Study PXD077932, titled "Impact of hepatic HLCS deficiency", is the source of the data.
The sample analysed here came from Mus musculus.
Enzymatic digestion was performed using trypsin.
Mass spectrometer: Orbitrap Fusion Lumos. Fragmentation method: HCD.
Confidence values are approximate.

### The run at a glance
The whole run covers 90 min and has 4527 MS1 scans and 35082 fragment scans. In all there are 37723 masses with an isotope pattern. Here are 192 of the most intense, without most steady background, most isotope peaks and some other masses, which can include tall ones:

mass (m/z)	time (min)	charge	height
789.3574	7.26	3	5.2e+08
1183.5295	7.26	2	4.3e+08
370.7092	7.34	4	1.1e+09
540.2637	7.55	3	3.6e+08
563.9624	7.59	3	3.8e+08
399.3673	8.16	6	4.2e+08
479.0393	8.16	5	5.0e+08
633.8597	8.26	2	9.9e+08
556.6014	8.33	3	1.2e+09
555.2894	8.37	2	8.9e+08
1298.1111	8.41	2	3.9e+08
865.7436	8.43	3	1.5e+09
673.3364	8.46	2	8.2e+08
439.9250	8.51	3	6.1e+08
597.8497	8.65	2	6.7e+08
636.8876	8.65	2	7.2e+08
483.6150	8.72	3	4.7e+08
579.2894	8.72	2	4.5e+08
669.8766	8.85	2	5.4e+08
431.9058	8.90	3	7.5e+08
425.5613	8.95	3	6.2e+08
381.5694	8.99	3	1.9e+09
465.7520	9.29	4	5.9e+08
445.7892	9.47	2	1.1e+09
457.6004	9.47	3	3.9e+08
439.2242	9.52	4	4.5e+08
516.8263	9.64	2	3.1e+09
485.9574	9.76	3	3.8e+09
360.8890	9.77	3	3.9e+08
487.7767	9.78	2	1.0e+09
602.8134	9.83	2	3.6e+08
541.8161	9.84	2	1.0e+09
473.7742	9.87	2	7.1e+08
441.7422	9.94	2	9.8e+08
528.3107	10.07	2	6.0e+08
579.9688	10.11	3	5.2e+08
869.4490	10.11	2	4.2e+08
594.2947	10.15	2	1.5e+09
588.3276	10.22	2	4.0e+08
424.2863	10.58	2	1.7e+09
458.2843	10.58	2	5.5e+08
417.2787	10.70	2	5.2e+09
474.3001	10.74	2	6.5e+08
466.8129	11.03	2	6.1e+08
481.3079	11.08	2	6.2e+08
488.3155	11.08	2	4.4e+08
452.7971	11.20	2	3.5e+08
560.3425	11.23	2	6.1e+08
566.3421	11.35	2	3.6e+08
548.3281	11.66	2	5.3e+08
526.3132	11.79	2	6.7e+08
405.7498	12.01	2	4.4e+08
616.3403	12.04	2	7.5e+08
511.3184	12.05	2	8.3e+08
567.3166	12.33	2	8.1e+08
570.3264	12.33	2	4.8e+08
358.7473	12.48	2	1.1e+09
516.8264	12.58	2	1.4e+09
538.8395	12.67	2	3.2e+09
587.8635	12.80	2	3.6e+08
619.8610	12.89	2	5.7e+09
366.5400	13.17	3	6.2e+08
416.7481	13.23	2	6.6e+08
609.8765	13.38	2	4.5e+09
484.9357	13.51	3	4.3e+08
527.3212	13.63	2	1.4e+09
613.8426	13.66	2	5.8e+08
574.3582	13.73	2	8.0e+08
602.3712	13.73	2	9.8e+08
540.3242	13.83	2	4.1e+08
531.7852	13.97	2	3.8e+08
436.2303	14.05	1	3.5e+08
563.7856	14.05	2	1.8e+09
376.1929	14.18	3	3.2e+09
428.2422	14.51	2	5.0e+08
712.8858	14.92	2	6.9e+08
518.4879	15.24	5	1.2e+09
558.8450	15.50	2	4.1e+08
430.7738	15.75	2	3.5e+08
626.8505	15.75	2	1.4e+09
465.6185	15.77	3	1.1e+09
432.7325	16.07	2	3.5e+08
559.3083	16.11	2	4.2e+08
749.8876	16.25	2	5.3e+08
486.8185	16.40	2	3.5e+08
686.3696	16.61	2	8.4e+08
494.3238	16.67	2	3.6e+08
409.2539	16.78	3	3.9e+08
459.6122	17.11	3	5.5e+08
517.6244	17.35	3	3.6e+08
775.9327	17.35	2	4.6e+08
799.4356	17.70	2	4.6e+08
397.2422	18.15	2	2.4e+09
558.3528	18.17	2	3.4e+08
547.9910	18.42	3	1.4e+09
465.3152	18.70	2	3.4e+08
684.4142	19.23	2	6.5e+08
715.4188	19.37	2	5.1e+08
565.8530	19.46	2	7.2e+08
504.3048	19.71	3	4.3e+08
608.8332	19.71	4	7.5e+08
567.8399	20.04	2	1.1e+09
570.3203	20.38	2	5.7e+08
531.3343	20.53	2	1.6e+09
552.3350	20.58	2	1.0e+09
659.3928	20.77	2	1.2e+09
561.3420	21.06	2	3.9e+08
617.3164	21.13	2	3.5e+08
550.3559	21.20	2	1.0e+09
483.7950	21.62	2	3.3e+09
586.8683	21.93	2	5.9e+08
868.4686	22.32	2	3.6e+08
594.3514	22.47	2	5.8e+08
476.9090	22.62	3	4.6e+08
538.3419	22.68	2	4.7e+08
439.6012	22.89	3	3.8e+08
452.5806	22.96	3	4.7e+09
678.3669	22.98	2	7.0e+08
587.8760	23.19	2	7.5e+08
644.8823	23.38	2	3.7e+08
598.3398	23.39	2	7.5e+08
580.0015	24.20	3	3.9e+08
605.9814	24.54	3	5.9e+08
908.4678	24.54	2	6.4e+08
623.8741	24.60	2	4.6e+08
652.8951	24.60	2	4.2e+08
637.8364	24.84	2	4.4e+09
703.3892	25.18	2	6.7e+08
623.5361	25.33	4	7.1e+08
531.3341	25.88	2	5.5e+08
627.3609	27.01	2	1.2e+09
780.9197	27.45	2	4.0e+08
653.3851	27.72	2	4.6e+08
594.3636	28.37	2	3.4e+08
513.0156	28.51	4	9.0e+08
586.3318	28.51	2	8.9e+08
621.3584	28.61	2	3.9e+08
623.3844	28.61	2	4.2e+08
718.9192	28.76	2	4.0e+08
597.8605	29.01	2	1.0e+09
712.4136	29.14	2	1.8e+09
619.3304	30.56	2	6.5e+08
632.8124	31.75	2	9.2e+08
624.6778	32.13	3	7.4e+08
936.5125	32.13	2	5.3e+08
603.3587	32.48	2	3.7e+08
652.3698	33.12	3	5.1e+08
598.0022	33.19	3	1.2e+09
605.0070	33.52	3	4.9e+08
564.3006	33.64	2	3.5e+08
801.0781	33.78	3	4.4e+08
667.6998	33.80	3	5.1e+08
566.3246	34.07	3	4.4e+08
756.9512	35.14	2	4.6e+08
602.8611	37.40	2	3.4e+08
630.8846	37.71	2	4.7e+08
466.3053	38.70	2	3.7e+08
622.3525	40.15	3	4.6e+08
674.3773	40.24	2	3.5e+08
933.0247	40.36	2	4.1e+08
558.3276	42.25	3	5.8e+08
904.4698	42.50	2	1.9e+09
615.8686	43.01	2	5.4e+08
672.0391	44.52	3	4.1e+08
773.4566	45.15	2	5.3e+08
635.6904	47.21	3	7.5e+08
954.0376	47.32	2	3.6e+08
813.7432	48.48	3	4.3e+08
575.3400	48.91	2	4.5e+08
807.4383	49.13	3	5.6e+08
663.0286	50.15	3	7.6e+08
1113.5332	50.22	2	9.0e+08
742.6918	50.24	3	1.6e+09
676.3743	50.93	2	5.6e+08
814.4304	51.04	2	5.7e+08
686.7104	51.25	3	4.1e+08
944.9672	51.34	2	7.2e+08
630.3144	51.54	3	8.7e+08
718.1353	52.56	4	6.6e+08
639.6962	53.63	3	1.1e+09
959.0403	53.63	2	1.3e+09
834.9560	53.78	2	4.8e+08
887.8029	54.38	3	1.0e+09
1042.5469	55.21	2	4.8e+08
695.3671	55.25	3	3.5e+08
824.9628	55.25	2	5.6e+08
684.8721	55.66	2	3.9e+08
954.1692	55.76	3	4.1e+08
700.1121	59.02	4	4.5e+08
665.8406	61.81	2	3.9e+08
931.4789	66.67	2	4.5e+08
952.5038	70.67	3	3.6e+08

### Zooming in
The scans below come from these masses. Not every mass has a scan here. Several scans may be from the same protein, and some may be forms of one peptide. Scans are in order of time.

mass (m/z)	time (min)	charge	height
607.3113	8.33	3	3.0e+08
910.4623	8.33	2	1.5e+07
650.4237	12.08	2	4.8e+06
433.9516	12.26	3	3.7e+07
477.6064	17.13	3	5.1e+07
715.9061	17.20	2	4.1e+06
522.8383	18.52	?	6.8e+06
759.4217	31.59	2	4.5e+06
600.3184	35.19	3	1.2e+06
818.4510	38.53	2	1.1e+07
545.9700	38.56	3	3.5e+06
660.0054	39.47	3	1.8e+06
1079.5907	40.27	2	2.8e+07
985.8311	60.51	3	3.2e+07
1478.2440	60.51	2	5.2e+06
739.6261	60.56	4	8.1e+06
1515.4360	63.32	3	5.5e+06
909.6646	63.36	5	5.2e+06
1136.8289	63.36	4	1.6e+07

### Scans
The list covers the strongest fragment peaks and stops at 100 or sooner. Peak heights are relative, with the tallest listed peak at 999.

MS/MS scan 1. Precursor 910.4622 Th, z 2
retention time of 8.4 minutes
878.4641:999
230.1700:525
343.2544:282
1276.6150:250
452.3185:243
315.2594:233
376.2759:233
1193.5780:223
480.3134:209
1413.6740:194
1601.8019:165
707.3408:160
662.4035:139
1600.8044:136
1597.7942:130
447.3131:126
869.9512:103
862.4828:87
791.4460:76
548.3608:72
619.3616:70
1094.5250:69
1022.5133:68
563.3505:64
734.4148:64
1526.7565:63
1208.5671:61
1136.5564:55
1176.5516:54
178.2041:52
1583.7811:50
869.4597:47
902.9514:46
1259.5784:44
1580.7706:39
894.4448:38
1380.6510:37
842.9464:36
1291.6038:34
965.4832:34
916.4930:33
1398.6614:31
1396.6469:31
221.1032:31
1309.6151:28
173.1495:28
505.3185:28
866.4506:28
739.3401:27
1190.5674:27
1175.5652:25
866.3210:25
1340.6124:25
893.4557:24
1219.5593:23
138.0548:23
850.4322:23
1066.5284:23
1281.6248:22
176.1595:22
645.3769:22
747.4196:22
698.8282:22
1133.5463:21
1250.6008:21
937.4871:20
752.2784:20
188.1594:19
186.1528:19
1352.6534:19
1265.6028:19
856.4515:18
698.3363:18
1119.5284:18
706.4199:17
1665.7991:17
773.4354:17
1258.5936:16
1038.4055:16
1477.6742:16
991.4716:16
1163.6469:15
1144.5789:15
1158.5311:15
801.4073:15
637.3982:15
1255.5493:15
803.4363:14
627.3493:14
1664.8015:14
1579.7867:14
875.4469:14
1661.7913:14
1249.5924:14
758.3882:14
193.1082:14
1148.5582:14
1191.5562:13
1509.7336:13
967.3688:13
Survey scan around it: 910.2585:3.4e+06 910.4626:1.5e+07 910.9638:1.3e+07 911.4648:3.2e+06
Matched peaks:
mz,ion
376.28,y1
447.31,y2
548.36,y3
662.40,y4
791.45,y5
862.48,y6
1022.51,y7
1136.56,y8
1193.58,y9
1340.61,y10
1477.67,y11
739.34,y11 2+
343.25,b1
480.31,b2
627.35,b3
1158.53,b8
645.38,y4-NH3
773.44,y5-H2O
1119.53,y8-NH3
1175.57,y9-H2O
1176.55,y9-NH3
1276.62,y10-CH4SO
1413.67,y11-CH4SO
707.34,y11-CH4SO 2+
563.35,b3-CH4SO
734.41,b5-CH4SO
894.44,b6-CH4SO
965.48,b7-CH4SO
1094.53,b8-CH4SO
1208.57,b9-CH4SO
1255.55,b9-NH3
1309.62,b10-CH4SO
1380.65,b11-CH4SO
315.26,a1
452.32,a2
878.46,p-CH4SO 2+
230.17,intact tag
Candidate: (tmt)-IHM(ox)GNC(cam)AENTAK(tmt), firm, 99%
From: Acetyl-CoA acetyltransferase, mitochondrial (Acat1, Q8QZT1)

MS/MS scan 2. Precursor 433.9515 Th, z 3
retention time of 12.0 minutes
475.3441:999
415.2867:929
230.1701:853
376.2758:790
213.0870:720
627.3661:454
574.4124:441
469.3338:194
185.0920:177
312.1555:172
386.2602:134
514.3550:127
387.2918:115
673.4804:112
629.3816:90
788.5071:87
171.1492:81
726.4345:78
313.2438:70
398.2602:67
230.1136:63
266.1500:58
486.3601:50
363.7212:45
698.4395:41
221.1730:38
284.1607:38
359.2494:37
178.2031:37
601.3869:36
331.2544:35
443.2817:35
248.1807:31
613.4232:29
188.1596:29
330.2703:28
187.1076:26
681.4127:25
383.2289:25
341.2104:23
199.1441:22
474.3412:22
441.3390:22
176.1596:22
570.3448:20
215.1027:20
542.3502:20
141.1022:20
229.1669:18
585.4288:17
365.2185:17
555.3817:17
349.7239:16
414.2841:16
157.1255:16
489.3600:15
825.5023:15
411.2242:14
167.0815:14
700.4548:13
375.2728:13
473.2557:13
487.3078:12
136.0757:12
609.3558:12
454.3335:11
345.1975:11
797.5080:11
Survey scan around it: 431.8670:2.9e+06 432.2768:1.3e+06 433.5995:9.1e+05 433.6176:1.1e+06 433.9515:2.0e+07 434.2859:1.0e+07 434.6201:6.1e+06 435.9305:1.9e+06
Matched peaks:
mz,ion
376.28,y1
475.34,y2
574.41,y3
673.48,y4
788.51,y5
443.28,y6 2+
415.29,b2
627.37,b4
726.43,b5
363.72,b5 2+
825.50,b6
359.25,y1-NH3
398.26,b2-NH3
199.14,b2-H2O 2+
609.36,b4-H2O
387.29,a2
698.44,a5
797.51,a6
185.09,int PD-CO
187.11,int DV-CO
213.09,int PD
215.10,int DV
312.16,int PDV
411.22,int PDVV
570.34,int K(tmt)PD
230.17,intact tag
Candidate: GK(tmt)PDVVVK(tmt), firm, 99%
From: Acetyl-CoA acetyltransferase, mitochondrial (Acat1, Q8QZT1)

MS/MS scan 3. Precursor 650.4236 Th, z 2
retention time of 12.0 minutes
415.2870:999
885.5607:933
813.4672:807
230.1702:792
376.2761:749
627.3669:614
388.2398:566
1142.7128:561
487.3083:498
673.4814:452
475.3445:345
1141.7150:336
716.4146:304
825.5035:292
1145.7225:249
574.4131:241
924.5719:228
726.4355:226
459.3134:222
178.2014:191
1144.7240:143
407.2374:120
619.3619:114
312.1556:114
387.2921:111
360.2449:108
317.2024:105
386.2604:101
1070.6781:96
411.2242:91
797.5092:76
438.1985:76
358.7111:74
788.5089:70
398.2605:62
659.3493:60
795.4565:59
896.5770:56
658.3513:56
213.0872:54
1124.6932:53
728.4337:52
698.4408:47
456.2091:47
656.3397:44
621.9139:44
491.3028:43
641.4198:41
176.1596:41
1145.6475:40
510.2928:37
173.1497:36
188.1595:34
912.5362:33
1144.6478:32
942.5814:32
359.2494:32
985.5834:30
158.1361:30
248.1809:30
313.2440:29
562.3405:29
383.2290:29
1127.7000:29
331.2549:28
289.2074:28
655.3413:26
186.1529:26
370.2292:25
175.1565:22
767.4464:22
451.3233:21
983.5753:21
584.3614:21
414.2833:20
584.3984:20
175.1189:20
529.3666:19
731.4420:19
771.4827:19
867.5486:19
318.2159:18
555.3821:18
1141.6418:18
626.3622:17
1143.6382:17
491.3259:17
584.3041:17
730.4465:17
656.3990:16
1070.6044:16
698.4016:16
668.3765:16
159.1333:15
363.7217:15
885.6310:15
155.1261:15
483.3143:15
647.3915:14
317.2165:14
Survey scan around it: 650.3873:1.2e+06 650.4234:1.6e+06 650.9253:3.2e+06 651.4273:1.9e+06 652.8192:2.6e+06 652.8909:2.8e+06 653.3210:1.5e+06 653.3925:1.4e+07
Same neutral mass as scan 2, at another charge and at about the same time. The peaks in common include that scan's b5, b5 2+, b6, y1, y2, y3, y4 and y5.
Matched peaks:
mz,ion
376.28,y1
475.34,y2
574.41,y3
673.48,y4
788.51,y5
885.56,y6
621.91,y7 2+
415.29,b2
627.37,b4
726.44,b5
363.72,b5 2+
825.50,b6
924.57,b7
359.25,y1-NH3
771.48,y5-NH3
867.55,y6-H2O
398.26,b2-NH3
387.29,a2
698.44,a5
797.51,a6
896.58,a7
641.42,p-H2O 2+
213.09,int PD
312.16,int PDV
411.22,int PDVV
510.29,int PDVVV
230.17,intact tag
Candidate: GK(tmt)PDVVVK(tmt), firm, 99%
From: Acetyl-CoA acetyltransferase, mitochondrial (Acat1, Q8QZT1)

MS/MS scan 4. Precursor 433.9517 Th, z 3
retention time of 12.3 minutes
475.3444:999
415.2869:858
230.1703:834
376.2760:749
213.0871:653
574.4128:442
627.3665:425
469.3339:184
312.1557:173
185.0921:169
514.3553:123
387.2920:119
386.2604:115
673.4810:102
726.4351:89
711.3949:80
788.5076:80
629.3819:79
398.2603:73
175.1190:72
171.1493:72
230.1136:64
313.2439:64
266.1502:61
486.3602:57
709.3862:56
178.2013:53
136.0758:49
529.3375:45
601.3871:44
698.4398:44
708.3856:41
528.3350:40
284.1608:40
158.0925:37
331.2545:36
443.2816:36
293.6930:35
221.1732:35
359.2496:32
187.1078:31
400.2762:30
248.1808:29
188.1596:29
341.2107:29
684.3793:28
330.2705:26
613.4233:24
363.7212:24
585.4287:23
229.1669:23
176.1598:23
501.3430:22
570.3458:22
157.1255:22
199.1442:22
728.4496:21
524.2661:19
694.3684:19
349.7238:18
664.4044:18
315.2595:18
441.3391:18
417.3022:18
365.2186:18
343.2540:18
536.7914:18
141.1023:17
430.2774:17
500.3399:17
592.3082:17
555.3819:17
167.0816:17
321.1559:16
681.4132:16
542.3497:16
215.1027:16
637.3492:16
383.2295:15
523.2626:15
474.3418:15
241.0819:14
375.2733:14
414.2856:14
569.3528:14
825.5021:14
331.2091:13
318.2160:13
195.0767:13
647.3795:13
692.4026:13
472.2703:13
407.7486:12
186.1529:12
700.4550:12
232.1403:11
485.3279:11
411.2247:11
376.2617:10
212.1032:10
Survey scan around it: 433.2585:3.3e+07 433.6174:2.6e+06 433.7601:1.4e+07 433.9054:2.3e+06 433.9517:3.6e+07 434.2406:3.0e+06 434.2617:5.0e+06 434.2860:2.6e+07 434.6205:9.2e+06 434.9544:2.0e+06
Same precursor as scan 2 and at about the same time. The peaks in common include scan 2's b5 2+, b6, y1, y2, y3, y4, y5 and y6 2+.
Matched peaks:
mz,ion
376.28,y1
475.34,y2
574.41,y3
673.48,y4
788.51,y5
443.28,y6 2+
415.29,b2
627.37,b4
726.44,b5
363.72,b5 2+
825.50,b6
359.25,y1-NH3
398.26,b2-NH3
199.14,b2-H2O 2+
387.29,a2
698.44,a5
185.09,int PD-CO
187.11,int DV-CO
213.09,int PD
215.10,int DV
312.16,int PDV
411.22,int PDVV
570.35,int K(tmt)PD
230.17,intact tag
Candidate: GK(tmt)PDVVVK(tmt), firm, 99%
From: Acetyl-CoA acetyltransferase, mitochondrial (Acat1, Q8QZT1)

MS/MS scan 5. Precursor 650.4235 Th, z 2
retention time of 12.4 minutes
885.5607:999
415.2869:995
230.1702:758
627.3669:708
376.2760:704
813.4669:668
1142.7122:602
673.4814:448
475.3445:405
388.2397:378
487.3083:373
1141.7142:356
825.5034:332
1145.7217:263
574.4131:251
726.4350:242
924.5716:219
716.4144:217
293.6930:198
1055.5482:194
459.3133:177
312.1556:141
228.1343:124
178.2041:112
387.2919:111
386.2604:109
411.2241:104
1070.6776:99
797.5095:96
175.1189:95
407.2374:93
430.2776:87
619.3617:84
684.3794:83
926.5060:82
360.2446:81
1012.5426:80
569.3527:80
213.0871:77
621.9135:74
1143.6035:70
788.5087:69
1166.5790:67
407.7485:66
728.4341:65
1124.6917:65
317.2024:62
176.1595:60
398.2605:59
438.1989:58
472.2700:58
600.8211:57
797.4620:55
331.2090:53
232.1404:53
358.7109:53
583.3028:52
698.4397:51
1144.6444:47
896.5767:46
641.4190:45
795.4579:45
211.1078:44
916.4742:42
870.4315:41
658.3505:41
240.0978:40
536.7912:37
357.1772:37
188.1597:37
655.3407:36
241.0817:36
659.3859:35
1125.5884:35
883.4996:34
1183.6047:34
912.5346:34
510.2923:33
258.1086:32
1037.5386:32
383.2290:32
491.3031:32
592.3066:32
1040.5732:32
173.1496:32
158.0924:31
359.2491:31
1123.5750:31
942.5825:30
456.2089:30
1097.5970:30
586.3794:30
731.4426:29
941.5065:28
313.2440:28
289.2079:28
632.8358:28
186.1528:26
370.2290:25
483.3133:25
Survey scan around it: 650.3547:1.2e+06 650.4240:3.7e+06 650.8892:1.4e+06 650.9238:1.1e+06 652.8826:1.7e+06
Same precursor as scan 3 and at about the same time. Recurring here: that scan's b7, y1, y2, y3, y4, y5, y6 and y7 2+.
Matched peaks:
mz,ion
376.28,y1
475.34,y2
574.41,y3
673.48,y4
788.51,y5
885.56,y6
621.91,y7 2+
415.29,b2
627.37,b4
726.44,b5
825.50,b6
924.57,b7
359.25,y1-NH3
398.26,b2-NH3
387.29,a2
698.44,a5
797.51,a6
896.58,a7
641.42,p-H2O 2+
213.09,int PD
312.16,int PDV
411.22,int PDVV
510.29,int PDVVV
230.17,intact tag
Candidate: GK(tmt)PDVVVK(tmt), firm, 99%
From: Acetyl-CoA acetyltransferase, mitochondrial (Acat1, Q8QZT1)

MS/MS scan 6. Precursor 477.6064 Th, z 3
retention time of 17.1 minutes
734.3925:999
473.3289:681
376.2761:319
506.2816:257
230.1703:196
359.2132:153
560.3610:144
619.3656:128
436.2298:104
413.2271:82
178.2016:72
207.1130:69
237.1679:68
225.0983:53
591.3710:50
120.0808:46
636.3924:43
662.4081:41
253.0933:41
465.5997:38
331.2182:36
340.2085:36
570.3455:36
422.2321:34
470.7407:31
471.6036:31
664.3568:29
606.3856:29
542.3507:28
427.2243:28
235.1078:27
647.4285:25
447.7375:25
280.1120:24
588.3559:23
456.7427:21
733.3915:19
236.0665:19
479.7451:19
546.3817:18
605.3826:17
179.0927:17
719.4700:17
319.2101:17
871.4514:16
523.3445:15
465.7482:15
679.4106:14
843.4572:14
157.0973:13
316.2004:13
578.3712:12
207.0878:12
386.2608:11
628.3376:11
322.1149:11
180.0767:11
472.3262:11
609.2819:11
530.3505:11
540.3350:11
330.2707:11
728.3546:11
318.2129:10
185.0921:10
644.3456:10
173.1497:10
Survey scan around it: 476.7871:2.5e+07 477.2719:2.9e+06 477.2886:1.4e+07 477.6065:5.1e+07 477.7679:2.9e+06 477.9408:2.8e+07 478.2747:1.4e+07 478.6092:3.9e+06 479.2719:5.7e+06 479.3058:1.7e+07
Matched peaks:
mz,ion
376.28,y1
473.33,y2
237.17,y2 2+
560.36,y3
359.21,b1
506.28,b2
619.37,b3
734.39,b4
871.45,b5
436.23,b5 2+
479.75,b6 2+
542.35,y3-H2O
679.41,y4-H2O
340.21,y4-H2O 2+
427.22,b5-H2O 2+
470.74,b6-H2O 2+
331.22,a1
591.37,a3
843.46,a5
471.60,p-H2O 3+
157.10,int SP-CO
185.09,int SP
207.09,int HS-H2O
225.10,int HS
253.09,int DH
120.08,immonium F
230.17,intact tag
Candidate: (tmt)-EFIDHSPK(tmt), firm, 99%
From: NADH dehydrogenase [ubiquinone] 1 beta subcomplex subunit 5, mitochondrial (Ndufb5, Q9CQH3)

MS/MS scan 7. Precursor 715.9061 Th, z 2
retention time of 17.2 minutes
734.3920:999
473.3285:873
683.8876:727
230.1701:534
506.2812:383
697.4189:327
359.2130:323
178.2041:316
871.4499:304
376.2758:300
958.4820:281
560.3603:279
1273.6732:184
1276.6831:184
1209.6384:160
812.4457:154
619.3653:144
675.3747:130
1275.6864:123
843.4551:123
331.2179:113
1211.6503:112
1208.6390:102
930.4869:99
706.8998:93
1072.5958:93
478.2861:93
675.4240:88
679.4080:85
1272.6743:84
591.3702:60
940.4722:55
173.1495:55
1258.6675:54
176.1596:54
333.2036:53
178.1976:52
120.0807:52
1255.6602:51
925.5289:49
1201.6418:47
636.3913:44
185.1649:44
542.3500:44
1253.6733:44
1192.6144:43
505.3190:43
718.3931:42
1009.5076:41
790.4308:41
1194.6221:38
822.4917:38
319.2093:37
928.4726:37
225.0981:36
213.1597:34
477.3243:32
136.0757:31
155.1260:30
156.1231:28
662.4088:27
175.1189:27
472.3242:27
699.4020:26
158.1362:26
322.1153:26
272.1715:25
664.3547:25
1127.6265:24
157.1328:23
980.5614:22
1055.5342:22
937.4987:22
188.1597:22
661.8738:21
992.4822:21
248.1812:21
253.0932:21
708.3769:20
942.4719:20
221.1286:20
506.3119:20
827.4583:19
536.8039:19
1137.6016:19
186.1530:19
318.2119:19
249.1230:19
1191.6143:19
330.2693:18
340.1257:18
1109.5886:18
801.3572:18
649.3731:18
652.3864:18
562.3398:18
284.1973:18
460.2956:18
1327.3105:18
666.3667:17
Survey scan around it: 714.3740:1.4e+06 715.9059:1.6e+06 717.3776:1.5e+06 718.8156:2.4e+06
The same neutral mass as scan 6, in a different charge state and at about the same time. Recurring here: that scan's b1, b2, b3, b4, b5, y1, y2 and y3.
Matched peaks:
mz,ion
376.28,y1
473.33,y2
560.36,y3
697.42,y4
812.45,y5
925.53,y6
1072.60,y7
536.80,y7 2+
359.21,b1
506.28,b2
619.37,b3
734.39,b4
871.45,b5
958.48,b6
1055.53,b7
542.35,y3-H2O
679.41,y4-H2O
940.47,b6-H2O
331.22,a1
478.29,a2
591.37,a3
843.46,a5
930.49,a6
706.90,p-H2O 2+
225.10,int HS
253.09,int DH
322.12,int DHS-H2O
340.13,int DHS
120.08,immonium F
230.17,intact tag
Candidate: (tmt)-EFIDHSPK(tmt), firm, 99%
From: NADH dehydrogenase [ubiquinone] 1 beta subcomplex subunit 5, mitochondrial (Ndufb5, Q9CQH3)

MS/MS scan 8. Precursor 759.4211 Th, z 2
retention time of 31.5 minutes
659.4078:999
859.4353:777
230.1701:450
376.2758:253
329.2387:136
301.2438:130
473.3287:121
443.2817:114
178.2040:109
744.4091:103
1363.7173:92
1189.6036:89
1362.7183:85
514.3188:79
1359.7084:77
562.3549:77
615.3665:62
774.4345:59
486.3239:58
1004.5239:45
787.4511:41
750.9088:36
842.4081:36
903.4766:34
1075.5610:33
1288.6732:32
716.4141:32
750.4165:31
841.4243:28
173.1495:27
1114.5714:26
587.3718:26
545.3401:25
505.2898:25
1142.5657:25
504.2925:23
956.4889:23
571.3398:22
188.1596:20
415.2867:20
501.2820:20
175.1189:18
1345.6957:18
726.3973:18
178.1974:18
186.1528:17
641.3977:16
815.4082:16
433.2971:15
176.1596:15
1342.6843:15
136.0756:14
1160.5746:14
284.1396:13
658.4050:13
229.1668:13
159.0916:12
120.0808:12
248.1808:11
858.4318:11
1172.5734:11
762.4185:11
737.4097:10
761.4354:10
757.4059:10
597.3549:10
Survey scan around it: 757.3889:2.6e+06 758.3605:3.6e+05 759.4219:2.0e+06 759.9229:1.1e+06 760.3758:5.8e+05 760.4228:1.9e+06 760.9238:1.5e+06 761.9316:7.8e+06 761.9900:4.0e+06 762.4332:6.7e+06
Matched peaks:
mz,ion
376.28,y1
562.35,y2
659.41,y3
774.43,y4
903.48,y5
1004.52,y6
1075.56,y7
1189.60,y8
329.24,b1
443.28,b2
514.32,b3
615.37,b4
744.41,b5
859.44,b6
956.49,b7
1142.57,b8
641.40,y3-H2O
757.41,y4-NH3
1172.57,y8-NH3
597.35,b4-H2O
726.40,b5-H2O
841.42,b6-H2O
842.41,b6-NH3
301.24,a1
415.29,a2
486.32,a3
587.37,a4
716.41,a5
1114.57,a8
750.42,p-H2O 2+
750.91,p-NH3 2+
284.14,int PW
159.09,immonium W
230.17,intact tag
Candidate: (tmt)-VNATEDPWK(tmt), firm, 99%
From: S-formylglutathione hydrolase (Esd, Q9R0P3)

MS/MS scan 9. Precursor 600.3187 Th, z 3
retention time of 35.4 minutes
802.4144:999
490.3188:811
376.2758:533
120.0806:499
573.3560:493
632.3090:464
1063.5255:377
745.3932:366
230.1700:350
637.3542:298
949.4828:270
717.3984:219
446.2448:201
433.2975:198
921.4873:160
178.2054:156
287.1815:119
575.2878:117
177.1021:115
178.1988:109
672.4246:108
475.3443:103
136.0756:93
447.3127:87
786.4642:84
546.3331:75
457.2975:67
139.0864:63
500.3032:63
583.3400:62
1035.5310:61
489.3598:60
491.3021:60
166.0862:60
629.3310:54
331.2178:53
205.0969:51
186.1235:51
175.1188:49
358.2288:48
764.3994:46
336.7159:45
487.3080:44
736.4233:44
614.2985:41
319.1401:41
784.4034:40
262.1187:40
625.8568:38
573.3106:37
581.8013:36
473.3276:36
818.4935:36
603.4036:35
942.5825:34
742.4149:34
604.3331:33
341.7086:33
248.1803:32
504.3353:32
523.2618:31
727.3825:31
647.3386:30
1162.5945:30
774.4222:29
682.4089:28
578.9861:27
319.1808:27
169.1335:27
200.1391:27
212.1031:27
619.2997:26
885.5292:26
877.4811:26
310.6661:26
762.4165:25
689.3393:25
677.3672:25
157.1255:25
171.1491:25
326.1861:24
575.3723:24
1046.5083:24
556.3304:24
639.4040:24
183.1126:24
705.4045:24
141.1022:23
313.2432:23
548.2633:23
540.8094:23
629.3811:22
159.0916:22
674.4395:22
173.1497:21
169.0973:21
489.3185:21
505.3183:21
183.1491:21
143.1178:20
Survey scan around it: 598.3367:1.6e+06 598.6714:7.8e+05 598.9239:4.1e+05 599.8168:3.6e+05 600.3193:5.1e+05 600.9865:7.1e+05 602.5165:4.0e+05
Matched peaks:
mz,ion
376.28,y1
433.30,y2
490.32,y3
637.35,y4
319.18,y4 2+
736.42,y5
331.22,b1
446.24,b2
575.29,b3
632.31,b4
745.39,b5
802.41,b6
949.48,b7
1063.53,b8
1162.59,b9
573.36,y4-CH4SO
287.18,y4-CH4SO 2+
310.67,y4-NH3 2+
672.42,y5-CH4SO
786.46,y6-CH4SO
614.30,b4-H2O
727.38,b5-H2O
784.40,b6-H2O
1046.51,b8-NH3
717.40,a5
774.42,a6
921.49,a7
1035.53,a8
578.99,p-CH4SO 3+
177.10,int GF-CO
205.10,int GF
262.12,int FN
319.14,int GFN
120.08,immonium F
230.17,intact tag
Candidate: (tmt)-TDEGLGFNVM(ox)GGK(tmt), firm, 99%
From: Protein lin-7 homolog A (Lin7a, Q8JZS0)

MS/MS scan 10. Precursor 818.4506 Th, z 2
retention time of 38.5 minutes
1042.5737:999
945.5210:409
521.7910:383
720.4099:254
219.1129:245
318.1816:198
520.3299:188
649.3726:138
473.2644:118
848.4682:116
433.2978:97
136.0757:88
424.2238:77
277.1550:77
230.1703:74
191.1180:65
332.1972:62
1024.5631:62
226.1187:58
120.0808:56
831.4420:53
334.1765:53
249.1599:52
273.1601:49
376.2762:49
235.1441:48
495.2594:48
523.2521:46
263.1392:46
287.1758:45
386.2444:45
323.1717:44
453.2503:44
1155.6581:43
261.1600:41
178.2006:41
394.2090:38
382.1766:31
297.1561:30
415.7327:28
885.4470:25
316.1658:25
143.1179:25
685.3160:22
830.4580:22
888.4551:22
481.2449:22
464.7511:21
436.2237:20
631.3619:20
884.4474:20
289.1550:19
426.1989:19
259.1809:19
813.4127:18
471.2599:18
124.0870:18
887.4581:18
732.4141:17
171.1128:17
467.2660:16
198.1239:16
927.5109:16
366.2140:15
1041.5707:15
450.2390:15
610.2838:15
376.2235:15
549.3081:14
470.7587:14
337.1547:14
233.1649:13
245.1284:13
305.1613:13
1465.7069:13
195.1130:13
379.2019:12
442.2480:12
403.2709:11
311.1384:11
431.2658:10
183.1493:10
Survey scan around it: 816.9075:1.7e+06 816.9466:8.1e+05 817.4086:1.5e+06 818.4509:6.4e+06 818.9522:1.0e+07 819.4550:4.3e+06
Matched peaks:
mz,ion
376.28,y1
433.30,y2
520.33,y3
649.37,y4
720.41,y5
848.47,y6
945.52,y7
473.26,y7 2+
1042.57,y8
521.79,y8 2+
1155.66,y9
219.11,b2
318.18,b3
481.24,b4
631.36,y4-H2O
830.46,y6-H2O
831.44,y6-NH3
415.73,y6-H2O 2+
927.51,y7-H2O
464.75,y7-NH3 2+
1024.56,y8-H2O
191.12,a2
453.25,a4
143.12,int AV-CO
171.11,int AV
195.11,int PP
198.12,int PQ-CO
226.12,int PQ
235.14,int VY-CO
249.16,int YL-CO
263.14,int VY
277.16,int YL
297.16,int PQA
323.17,int PPQ
334.18,int AVY
376.22,int VYL
394.21,int PPQA
426.20,int PQAE
471.26,int YLPP
523.25,int PPQAE
610.28,int PPQAES
120.08,immonium F
136.08,immonium Y
230.17,intact tag
Candidate: FAVYLPPQAESGK(tmt), firm, 99%
From: S-formylglutathione hydrolase (Esd, Q9R0P3)

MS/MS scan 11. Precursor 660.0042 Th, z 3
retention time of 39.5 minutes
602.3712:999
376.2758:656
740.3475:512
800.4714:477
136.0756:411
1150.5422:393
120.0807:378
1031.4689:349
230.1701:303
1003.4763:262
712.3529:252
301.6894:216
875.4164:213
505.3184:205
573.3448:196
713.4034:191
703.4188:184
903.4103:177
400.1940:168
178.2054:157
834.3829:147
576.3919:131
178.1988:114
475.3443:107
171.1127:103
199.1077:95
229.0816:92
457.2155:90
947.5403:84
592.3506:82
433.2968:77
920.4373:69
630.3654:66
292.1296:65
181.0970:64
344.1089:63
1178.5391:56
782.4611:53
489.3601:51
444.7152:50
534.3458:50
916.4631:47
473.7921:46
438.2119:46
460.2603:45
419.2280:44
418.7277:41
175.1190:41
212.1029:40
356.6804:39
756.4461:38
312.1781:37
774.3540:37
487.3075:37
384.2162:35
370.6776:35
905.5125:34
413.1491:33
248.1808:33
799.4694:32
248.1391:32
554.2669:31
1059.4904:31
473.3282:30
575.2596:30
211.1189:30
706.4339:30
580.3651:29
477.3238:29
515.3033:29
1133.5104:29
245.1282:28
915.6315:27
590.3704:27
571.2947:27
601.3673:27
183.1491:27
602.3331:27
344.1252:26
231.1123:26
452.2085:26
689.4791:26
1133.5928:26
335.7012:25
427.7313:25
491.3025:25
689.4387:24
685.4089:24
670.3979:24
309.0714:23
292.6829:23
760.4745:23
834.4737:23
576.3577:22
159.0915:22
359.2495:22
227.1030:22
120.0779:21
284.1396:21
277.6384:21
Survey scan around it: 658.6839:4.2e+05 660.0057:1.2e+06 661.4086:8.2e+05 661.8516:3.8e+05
Matched peaks:
mz,ion
376.28,y1
505.32,y2
602.37,y3
301.69,y3 2+
703.42,y4
800.47,y5
947.54,y6
400.19,b4
457.22,b5
554.27,b6
277.64,b6 2+
740.35,b7
370.68,b7 2+
903.41,b8
452.21,b8 2+
1031.47,b9
1178.54,b10
359.25,y1-NH3
487.31,y2-H2O
292.68,y3-H2O 2+
685.41,y4-H2O
782.46,y5-H2O
211.12,b2-NH3
712.35,a7
875.42,a8
1003.48,a9
1150.54,a10
171.11,int PT-CO
181.10,int PT-H2O
199.11,int PT
227.10,int PE
245.13,int FP
284.14,int PW
292.13,int YQ
575.26,int PWYQ
120.08,immonium F
136.08,immonium Y
159.09,immonium W
230.17,intact tag
Candidate: ARGDGPWYQFPTPEK(tmt), firm, 99%
From: NADH dehydrogenase [ubiquinone] 1 beta subcomplex subunit 5, mitochondrial (Ndufb5, Q9CQH3)

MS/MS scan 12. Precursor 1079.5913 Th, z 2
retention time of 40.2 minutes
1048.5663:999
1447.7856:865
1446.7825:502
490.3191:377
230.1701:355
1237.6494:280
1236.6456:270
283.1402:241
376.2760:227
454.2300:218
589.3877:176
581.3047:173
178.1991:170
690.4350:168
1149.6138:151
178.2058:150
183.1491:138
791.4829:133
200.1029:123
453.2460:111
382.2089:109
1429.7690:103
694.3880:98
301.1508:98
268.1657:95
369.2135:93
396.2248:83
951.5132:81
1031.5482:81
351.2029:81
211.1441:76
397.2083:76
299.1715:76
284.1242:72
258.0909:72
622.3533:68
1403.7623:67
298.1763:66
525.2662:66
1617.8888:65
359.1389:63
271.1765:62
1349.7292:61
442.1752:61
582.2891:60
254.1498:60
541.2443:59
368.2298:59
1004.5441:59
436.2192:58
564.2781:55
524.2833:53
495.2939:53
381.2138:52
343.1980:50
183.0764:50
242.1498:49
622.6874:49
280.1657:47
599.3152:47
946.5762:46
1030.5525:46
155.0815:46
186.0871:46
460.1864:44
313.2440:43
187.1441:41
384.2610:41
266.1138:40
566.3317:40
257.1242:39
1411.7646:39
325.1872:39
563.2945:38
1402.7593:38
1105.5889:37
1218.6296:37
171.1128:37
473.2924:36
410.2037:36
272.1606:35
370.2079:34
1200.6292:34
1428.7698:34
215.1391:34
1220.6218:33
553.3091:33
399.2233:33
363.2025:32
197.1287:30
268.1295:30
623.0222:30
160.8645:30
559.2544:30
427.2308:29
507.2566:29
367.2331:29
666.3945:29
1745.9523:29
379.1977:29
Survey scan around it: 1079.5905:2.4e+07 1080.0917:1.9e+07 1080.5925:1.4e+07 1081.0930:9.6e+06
Matched peaks:
mz,ion
376.28,y1
490.32,y2
589.39,y3
690.44,y4
791.48,y5
951.51,y6
1048.57,y7
1149.61,y8
1236.65,y9
1349.73,y10
1446.78,y11
200.10,b2
301.15,b3
599.32,b7
473.29,y2-NH3
1030.55,y7-H2O
1031.55,y7-NH3
1218.63,y9-H2O
1428.77,y11-H2O
1429.77,y11-NH3
183.08,b2-NH3
283.14,b3-H2O
284.12,b3-NH3
396.22,b4-H2O
397.21,b4-NH3
453.25,b5-H2O
454.23,b5-NH3
524.28,b6-H2O
525.27,b6-NH3
581.30,b7-H2O
582.29,b7-NH3
694.39,b8-H2O
171.11,int LG
183.15,int LP-CO
186.09,int GAG
187.14,int TL-CO
197.13,int TL-H2O
211.14,int LP
215.14,int TL
242.15,int LGA
254.15,int TLG-H2O
258.09,int PC(cam)
268.17,int GLP
272.16,int TLG
280.17,int PIS-H2O
298.18,int PIS
299.17,int LGAG
343.20,int ATLG
359.14,int TPC(cam)
399.22,int PIST
460.19,int TPC(cam)T
559.25,int PC(cam)TTV
230.17,intact tag
1237.65,y9 iso1
1447.79,y11 iso1
Candidate: QATLGAGLPISTPC(cam)TTVNK(tmt), firm, 99%
From: Acetyl-CoA acetyltransferase, mitochondrial (Acat1, Q8QZT1)

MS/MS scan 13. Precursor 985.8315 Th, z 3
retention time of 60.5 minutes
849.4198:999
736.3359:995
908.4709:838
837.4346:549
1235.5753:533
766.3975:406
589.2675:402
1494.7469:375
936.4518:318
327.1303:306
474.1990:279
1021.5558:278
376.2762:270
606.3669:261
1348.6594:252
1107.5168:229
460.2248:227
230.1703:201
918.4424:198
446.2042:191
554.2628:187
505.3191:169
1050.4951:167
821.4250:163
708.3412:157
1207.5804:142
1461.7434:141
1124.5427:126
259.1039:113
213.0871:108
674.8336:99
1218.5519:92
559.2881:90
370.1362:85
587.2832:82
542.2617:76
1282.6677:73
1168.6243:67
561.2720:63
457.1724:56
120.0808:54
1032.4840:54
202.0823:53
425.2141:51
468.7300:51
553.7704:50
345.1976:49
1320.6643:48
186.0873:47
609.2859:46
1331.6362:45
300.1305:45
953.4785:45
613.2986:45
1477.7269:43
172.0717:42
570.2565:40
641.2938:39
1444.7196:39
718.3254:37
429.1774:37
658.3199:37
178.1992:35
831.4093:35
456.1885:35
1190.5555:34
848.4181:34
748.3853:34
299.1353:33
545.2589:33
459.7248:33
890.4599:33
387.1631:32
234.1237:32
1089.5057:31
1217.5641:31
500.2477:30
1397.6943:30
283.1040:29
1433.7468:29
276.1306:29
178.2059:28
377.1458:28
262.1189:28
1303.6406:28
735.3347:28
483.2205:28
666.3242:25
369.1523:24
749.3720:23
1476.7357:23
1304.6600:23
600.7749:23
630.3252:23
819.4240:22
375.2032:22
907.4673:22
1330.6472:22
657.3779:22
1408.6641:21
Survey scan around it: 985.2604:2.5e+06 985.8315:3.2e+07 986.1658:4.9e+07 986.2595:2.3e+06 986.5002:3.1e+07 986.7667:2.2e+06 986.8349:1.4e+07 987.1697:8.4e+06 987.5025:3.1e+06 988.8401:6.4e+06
Matched peaks:
mz,ion
376.28,y1
505.32,y2
606.37,y3
766.40,y4
837.43,y5
908.47,y6
1021.56,y7
1168.62,y8
1282.67,y9
1397.69,y10
1494.75,y11
345.20,b1
460.22,b2
589.27,b3
736.34,b4
849.42,b5
936.45,b6
1050.50,b7
1107.52,b8
1235.58,b9
1348.66,b10
1461.74,b11
748.39,y4-H2O
749.37,y4-NH3
819.42,y5-H2O
890.46,y6-H2O
1476.74,y11-H2O
1477.73,y11-NH3
718.33,b4-H2O
831.41,b5-H2O
918.44,b6-H2O
1032.48,b7-H2O
1089.51,b8-H2O
1217.56,b9-H2O
1218.55,b9-NH3
1330.65,b10-H2O
1331.64,b10-NH3
1444.72,b11-NH3
561.27,a3
708.34,a4
821.43,a5
1207.58,a9
1320.66,a10
1433.75,a11
172.07,int NG
186.09,int GQ
202.08,int SN
213.09,int PD
234.12,int NF-CO
259.10,int SNG
262.12,int NF
300.13,int NGQ
327.13,int PDN
375.20,int NFI
377.15,int DNF
387.16,int SNGQ
474.20,int PDNF
587.28,int PDNFI
658.32,int PDNFIA
120.08,immonium F
230.17,intact tag
Candidate: (tmt)-DDEFLSNGQLLPDNFIAAC(cam)TEK(tmt), firm, 99%
From: S-formylglutathione hydrolase (Esd, Q9R0P3)

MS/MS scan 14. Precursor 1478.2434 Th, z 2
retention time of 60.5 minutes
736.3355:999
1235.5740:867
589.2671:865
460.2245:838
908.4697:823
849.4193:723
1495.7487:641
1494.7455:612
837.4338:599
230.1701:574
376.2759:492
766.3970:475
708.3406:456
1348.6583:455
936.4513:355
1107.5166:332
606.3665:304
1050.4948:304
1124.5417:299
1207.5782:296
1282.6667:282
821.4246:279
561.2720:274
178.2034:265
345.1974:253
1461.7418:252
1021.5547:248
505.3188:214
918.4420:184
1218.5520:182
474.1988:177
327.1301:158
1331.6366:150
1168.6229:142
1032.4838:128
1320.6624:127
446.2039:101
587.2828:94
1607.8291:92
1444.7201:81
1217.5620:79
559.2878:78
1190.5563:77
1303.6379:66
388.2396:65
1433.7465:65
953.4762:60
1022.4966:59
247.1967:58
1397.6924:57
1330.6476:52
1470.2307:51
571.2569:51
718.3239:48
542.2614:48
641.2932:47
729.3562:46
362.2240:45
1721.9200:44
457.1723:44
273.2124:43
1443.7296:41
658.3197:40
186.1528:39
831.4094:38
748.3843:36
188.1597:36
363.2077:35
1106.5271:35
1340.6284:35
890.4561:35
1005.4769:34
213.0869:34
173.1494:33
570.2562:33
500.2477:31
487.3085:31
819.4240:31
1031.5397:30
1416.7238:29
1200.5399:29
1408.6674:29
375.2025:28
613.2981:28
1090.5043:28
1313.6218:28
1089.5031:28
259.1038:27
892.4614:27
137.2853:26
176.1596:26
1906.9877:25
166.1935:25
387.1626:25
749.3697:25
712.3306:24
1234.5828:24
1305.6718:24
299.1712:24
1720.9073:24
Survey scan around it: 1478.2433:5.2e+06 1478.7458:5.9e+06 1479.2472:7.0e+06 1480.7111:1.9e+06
Same neutral mass as scan 13, in a different charge state and at about the same time. The peaks in common include scan 13's y4, y5, y6, y7, y8, y9, y10 and y11.
Matched peaks:
mz,ion
376.28,y1
505.32,y2
606.37,y3
766.40,y4
837.43,y5
908.47,y6
1021.55,y7
1168.62,y8
1282.67,y9
1397.69,y10
1494.75,y11
1607.83,y12
1720.91,y13
345.20,b1
460.22,b2
589.27,b3
736.34,b4
849.42,b5
936.45,b6
1050.49,b7
1107.52,b8
1235.57,b9
1348.66,b10
1461.74,b11
487.31,y2-H2O
748.38,y4-H2O
749.37,y4-NH3
819.42,y5-H2O
890.46,y6-H2O
571.26,b3-H2O
718.32,b4-H2O
831.41,b5-H2O
918.44,b6-H2O
1032.48,b7-H2O
1089.50,b8-H2O
1217.56,b9-H2O
1218.55,b9-NH3
1330.65,b10-H2O
1331.64,b10-NH3
1443.73,b11-H2O
1444.72,b11-NH3
561.27,a3
708.34,a4
821.42,a5
1022.50,a7
1207.58,a9
1320.66,a10
1433.75,a11
213.09,int PD
259.10,int SNG
299.17,int GQL
327.13,int PDN
375.20,int NFI
387.16,int SNGQ
474.20,int PDNF
587.28,int PDNFI
658.32,int PDNFIA
230.17,intact tag
1090.50,b8-H2O iso1
1495.75,y11 iso1
1721.92,y13 iso1
Candidate: (tmt)-DDEFLSNGQLLPDNFIAAC(cam)TEK(tmt), firm, 99%
From: S-formylglutathione hydrolase (Esd, Q9R0P3)

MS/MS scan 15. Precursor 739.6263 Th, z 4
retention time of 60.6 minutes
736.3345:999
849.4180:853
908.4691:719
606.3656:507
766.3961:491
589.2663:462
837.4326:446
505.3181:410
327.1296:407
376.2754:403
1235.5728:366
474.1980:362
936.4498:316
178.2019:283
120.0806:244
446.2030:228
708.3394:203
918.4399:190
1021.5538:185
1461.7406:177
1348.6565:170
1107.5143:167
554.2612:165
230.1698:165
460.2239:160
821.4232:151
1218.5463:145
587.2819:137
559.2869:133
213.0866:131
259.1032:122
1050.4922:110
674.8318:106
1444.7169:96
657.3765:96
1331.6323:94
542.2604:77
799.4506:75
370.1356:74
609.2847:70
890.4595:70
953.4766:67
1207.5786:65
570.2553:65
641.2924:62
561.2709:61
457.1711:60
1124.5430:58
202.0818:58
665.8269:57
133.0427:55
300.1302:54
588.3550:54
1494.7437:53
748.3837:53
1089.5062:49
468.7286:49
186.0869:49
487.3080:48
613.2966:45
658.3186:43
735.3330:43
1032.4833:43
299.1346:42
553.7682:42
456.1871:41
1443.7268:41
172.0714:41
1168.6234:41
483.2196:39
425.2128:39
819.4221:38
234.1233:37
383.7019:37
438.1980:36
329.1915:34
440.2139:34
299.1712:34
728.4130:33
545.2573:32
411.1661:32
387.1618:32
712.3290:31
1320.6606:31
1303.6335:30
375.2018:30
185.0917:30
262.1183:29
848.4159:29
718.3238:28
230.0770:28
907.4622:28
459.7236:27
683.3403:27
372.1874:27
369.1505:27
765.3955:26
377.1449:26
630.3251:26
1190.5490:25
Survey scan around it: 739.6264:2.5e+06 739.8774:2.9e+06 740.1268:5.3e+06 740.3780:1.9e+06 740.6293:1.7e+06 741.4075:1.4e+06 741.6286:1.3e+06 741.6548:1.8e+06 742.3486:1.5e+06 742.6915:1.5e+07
The same neutral mass as scan 13, in a different charge state and at about the same time. Recurring here: scan 13's y2, y3, y4, y5, y6, y7, y8 and y11.
Matched peaks:
mz,ion
376.28,y1
505.32,y2
606.37,y3
766.40,y4
383.70,y4 2+
837.43,y5
908.47,y6
1021.55,y7
1168.62,y8
1494.74,y11
460.22,b2
589.27,b3
736.33,b4
849.42,b5
936.45,b6
1050.49,b7
1107.51,b8
1235.57,b9
1348.66,b10
1461.74,b11
487.31,y2-H2O
588.36,y3-H2O
748.38,y4-H2O
819.42,y5-H2O
890.46,y6-H2O
718.32,b4-H2O
918.44,b6-H2O
1032.48,b7-H2O
1089.51,b8-H2O
1218.55,b9-NH3
1331.63,b10-NH3
1443.73,b11-H2O
1444.72,b11-NH3
561.27,a3
708.34,a4
821.42,a5
1207.58,a9
1320.66,a10
172.07,int NG
185.09,int PD-CO
186.09,int GQ
202.08,int SN
213.09,int PD
230.08,int DN
234.12,int NF-CO
259.10,int SNG
262.12,int NF
299.17,int GQL
300.13,int NGQ
327.13,int PDN
372.19,int LSNG
375.20,int NFI
377.14,int DNF
387.16,int SNGQ
440.21,int LPDN
474.20,int PDNF
587.28,int PDNFI
658.32,int PDNFIA
120.08,immonium F
133.04,immonium C(cam)
230.17,intact tag
Candidate: (tmt)-DDEFLSNGQLLPDNFIAAC(cam)TEK(tmt), firm, 99%
From: S-formylglutathione hydrolase (Esd, Q9R0P3)

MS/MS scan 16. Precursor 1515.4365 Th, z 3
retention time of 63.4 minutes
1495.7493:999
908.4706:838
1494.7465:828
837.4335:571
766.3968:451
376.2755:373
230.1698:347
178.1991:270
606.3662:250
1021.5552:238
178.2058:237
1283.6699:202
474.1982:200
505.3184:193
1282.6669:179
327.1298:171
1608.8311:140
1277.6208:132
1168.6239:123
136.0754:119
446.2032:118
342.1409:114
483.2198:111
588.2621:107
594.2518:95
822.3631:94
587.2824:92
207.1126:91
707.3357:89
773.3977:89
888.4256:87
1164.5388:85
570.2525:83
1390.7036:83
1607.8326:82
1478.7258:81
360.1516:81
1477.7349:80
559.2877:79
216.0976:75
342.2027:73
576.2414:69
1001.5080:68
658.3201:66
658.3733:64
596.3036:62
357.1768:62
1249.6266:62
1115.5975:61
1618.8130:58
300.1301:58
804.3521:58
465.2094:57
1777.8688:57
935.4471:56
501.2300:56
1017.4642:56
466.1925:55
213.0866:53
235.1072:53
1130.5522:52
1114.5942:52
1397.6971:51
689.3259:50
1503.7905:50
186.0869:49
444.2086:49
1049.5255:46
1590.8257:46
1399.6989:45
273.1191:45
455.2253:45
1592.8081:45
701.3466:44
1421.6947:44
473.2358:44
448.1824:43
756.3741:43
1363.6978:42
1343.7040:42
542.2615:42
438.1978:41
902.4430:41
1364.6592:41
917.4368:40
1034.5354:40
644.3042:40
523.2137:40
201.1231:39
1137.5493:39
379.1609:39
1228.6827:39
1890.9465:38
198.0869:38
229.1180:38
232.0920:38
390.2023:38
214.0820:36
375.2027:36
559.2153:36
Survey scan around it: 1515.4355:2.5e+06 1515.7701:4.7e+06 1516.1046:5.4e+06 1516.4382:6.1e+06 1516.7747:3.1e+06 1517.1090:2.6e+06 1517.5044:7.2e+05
Relative to scan 15, this peptide measures about 1588.81 Da heavier. Recurring here: that scan's y2, y3, y4, y5, y6, y7, y8 and y11.
Matched peaks:
mz,ion
376.28,y1
505.32,y2
606.37,y3
766.40,y4
837.43,y5
908.47,y6
1021.56,y7
1168.62,y8
1282.67,y9
1397.70,y10
1494.75,y11
1607.83,y12
235.11,b2
379.16,b4
466.19,b5
594.25,b6
707.34,b7
822.36,b8
935.45,b9
1001.51,y16-H2O 2+
448.18,b5-H2O
576.24,b6-H2O
689.33,b7-H2O
804.35,b8-H2O
917.44,b9-H2O
207.11,a2
438.20,a5
186.09,int QG
198.09,int SQ-H2O
201.12,int LS
213.09,int PD
214.08,int SGS-H2O
216.10,int SQ
229.12,int ID
232.09,int SGS
273.12,int GSQ
300.13,int NGQ
327.13,int PDN
342.20,int IDI
357.18,int QID
360.15,int SGSQ
375.20,int NFI
390.20,int EFL
444.21,int SQID
474.20,int PDNF
587.28,int PDNFI
658.32,int PDNFIA
658.37,int DQGK(tmt)
136.08,immonium Y
230.17,intact tag
1283.67,y9 iso1
1495.75,y11 iso1
1608.83,y12 iso1
Candidate: AYSGSQIDILIDQGK(tmt)DDEFLSNGQLLPDNFIAAC(cam)TEK(tmt), firm, 99%
From: S-formylglutathione hydrolase (Esd, Q9R0P3)

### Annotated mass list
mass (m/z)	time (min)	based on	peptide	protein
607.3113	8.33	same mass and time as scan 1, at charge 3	(tmt)-IHM(ox)GNC(cam)AENTAK(tmt)	Acat1
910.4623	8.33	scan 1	(tmt)-IHM(ox)GNC(cam)AENTAK(tmt)	Acat1
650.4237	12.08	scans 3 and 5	GK(tmt)PDVVVK(tmt)	Acat1
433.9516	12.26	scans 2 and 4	GK(tmt)PDVVVK(tmt)	Acat1
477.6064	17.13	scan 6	(tmt)-EFIDHSPK(tmt)	Ndufb5
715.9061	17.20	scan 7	(tmt)-EFIDHSPK(tmt)	Ndufb5
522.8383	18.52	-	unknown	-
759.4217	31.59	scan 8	(tmt)-VNATEDPWK(tmt)	Esd
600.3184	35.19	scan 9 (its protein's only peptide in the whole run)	(tmt)-TDEGLGFNVM(ox)GGK(tmt)	Lin7a (rests on one peptide)
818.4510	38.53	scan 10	FAVYLPPQAESGK(tmt)	Esd
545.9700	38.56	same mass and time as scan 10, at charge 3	FAVYLPPQAESGK(tmt)	Esd
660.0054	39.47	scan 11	ARGDGPWYQFPTPEK(tmt)	Ndufb5
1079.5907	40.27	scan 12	QATLGAGLPISTPC(cam)TTVNK(tmt)	Acat1
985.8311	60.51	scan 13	(tmt)-DDEFLSNGQLLPDNFIAAC(cam)TEK(tmt)	Esd
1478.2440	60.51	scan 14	(tmt)-DDEFLSNGQLLPDNFIAAC(cam)TEK(tmt)	Esd
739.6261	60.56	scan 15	(tmt)-DDEFLSNGQLLPDNFIAAC(cam)TEK(tmt)	Esd
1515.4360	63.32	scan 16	AYSGSQIDILIDQGK(tmt)DDEFLSNGQLLPDNFIAAC(cam)TEK(tmt)	Esd
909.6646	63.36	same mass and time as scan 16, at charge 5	AYSGSQIDILIDQGK(tmt)DDEFLSNGQLLPDNFIAAC(cam)TEK(tmt)	Esd
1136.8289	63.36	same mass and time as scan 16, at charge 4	AYSGSQIDILIDQGK(tmt)DDEFLSNGQLLPDNFIAAC(cam)TEK(tmt)	Esd

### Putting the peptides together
- Scans 1, 2, 3, 4, 5 and 12: 3 peptides of Acetyl-CoA acetyltransferase, mitochondrial (Acat1, Q8QZT1). These scans cover residues 103-121, 188-199 and 241-248 of its 424 residues.
- Scans 6, 7 and 11: 2 peptides of NADH dehydrogenase [ubiquinone] 1 beta subcomplex subunit 5, mitochondrial (Ndufb5, Q9CQH3). These scans cover residues 162-184 of its 189 residues.
- Scans 8, 10, 13, 14, 15 and 16: 4 peptides of S-formylglutathione hydrolase (Esd, Q9R0P3). These scans cover residues 32-44, 107-115 and 210-246 of its 282 residues.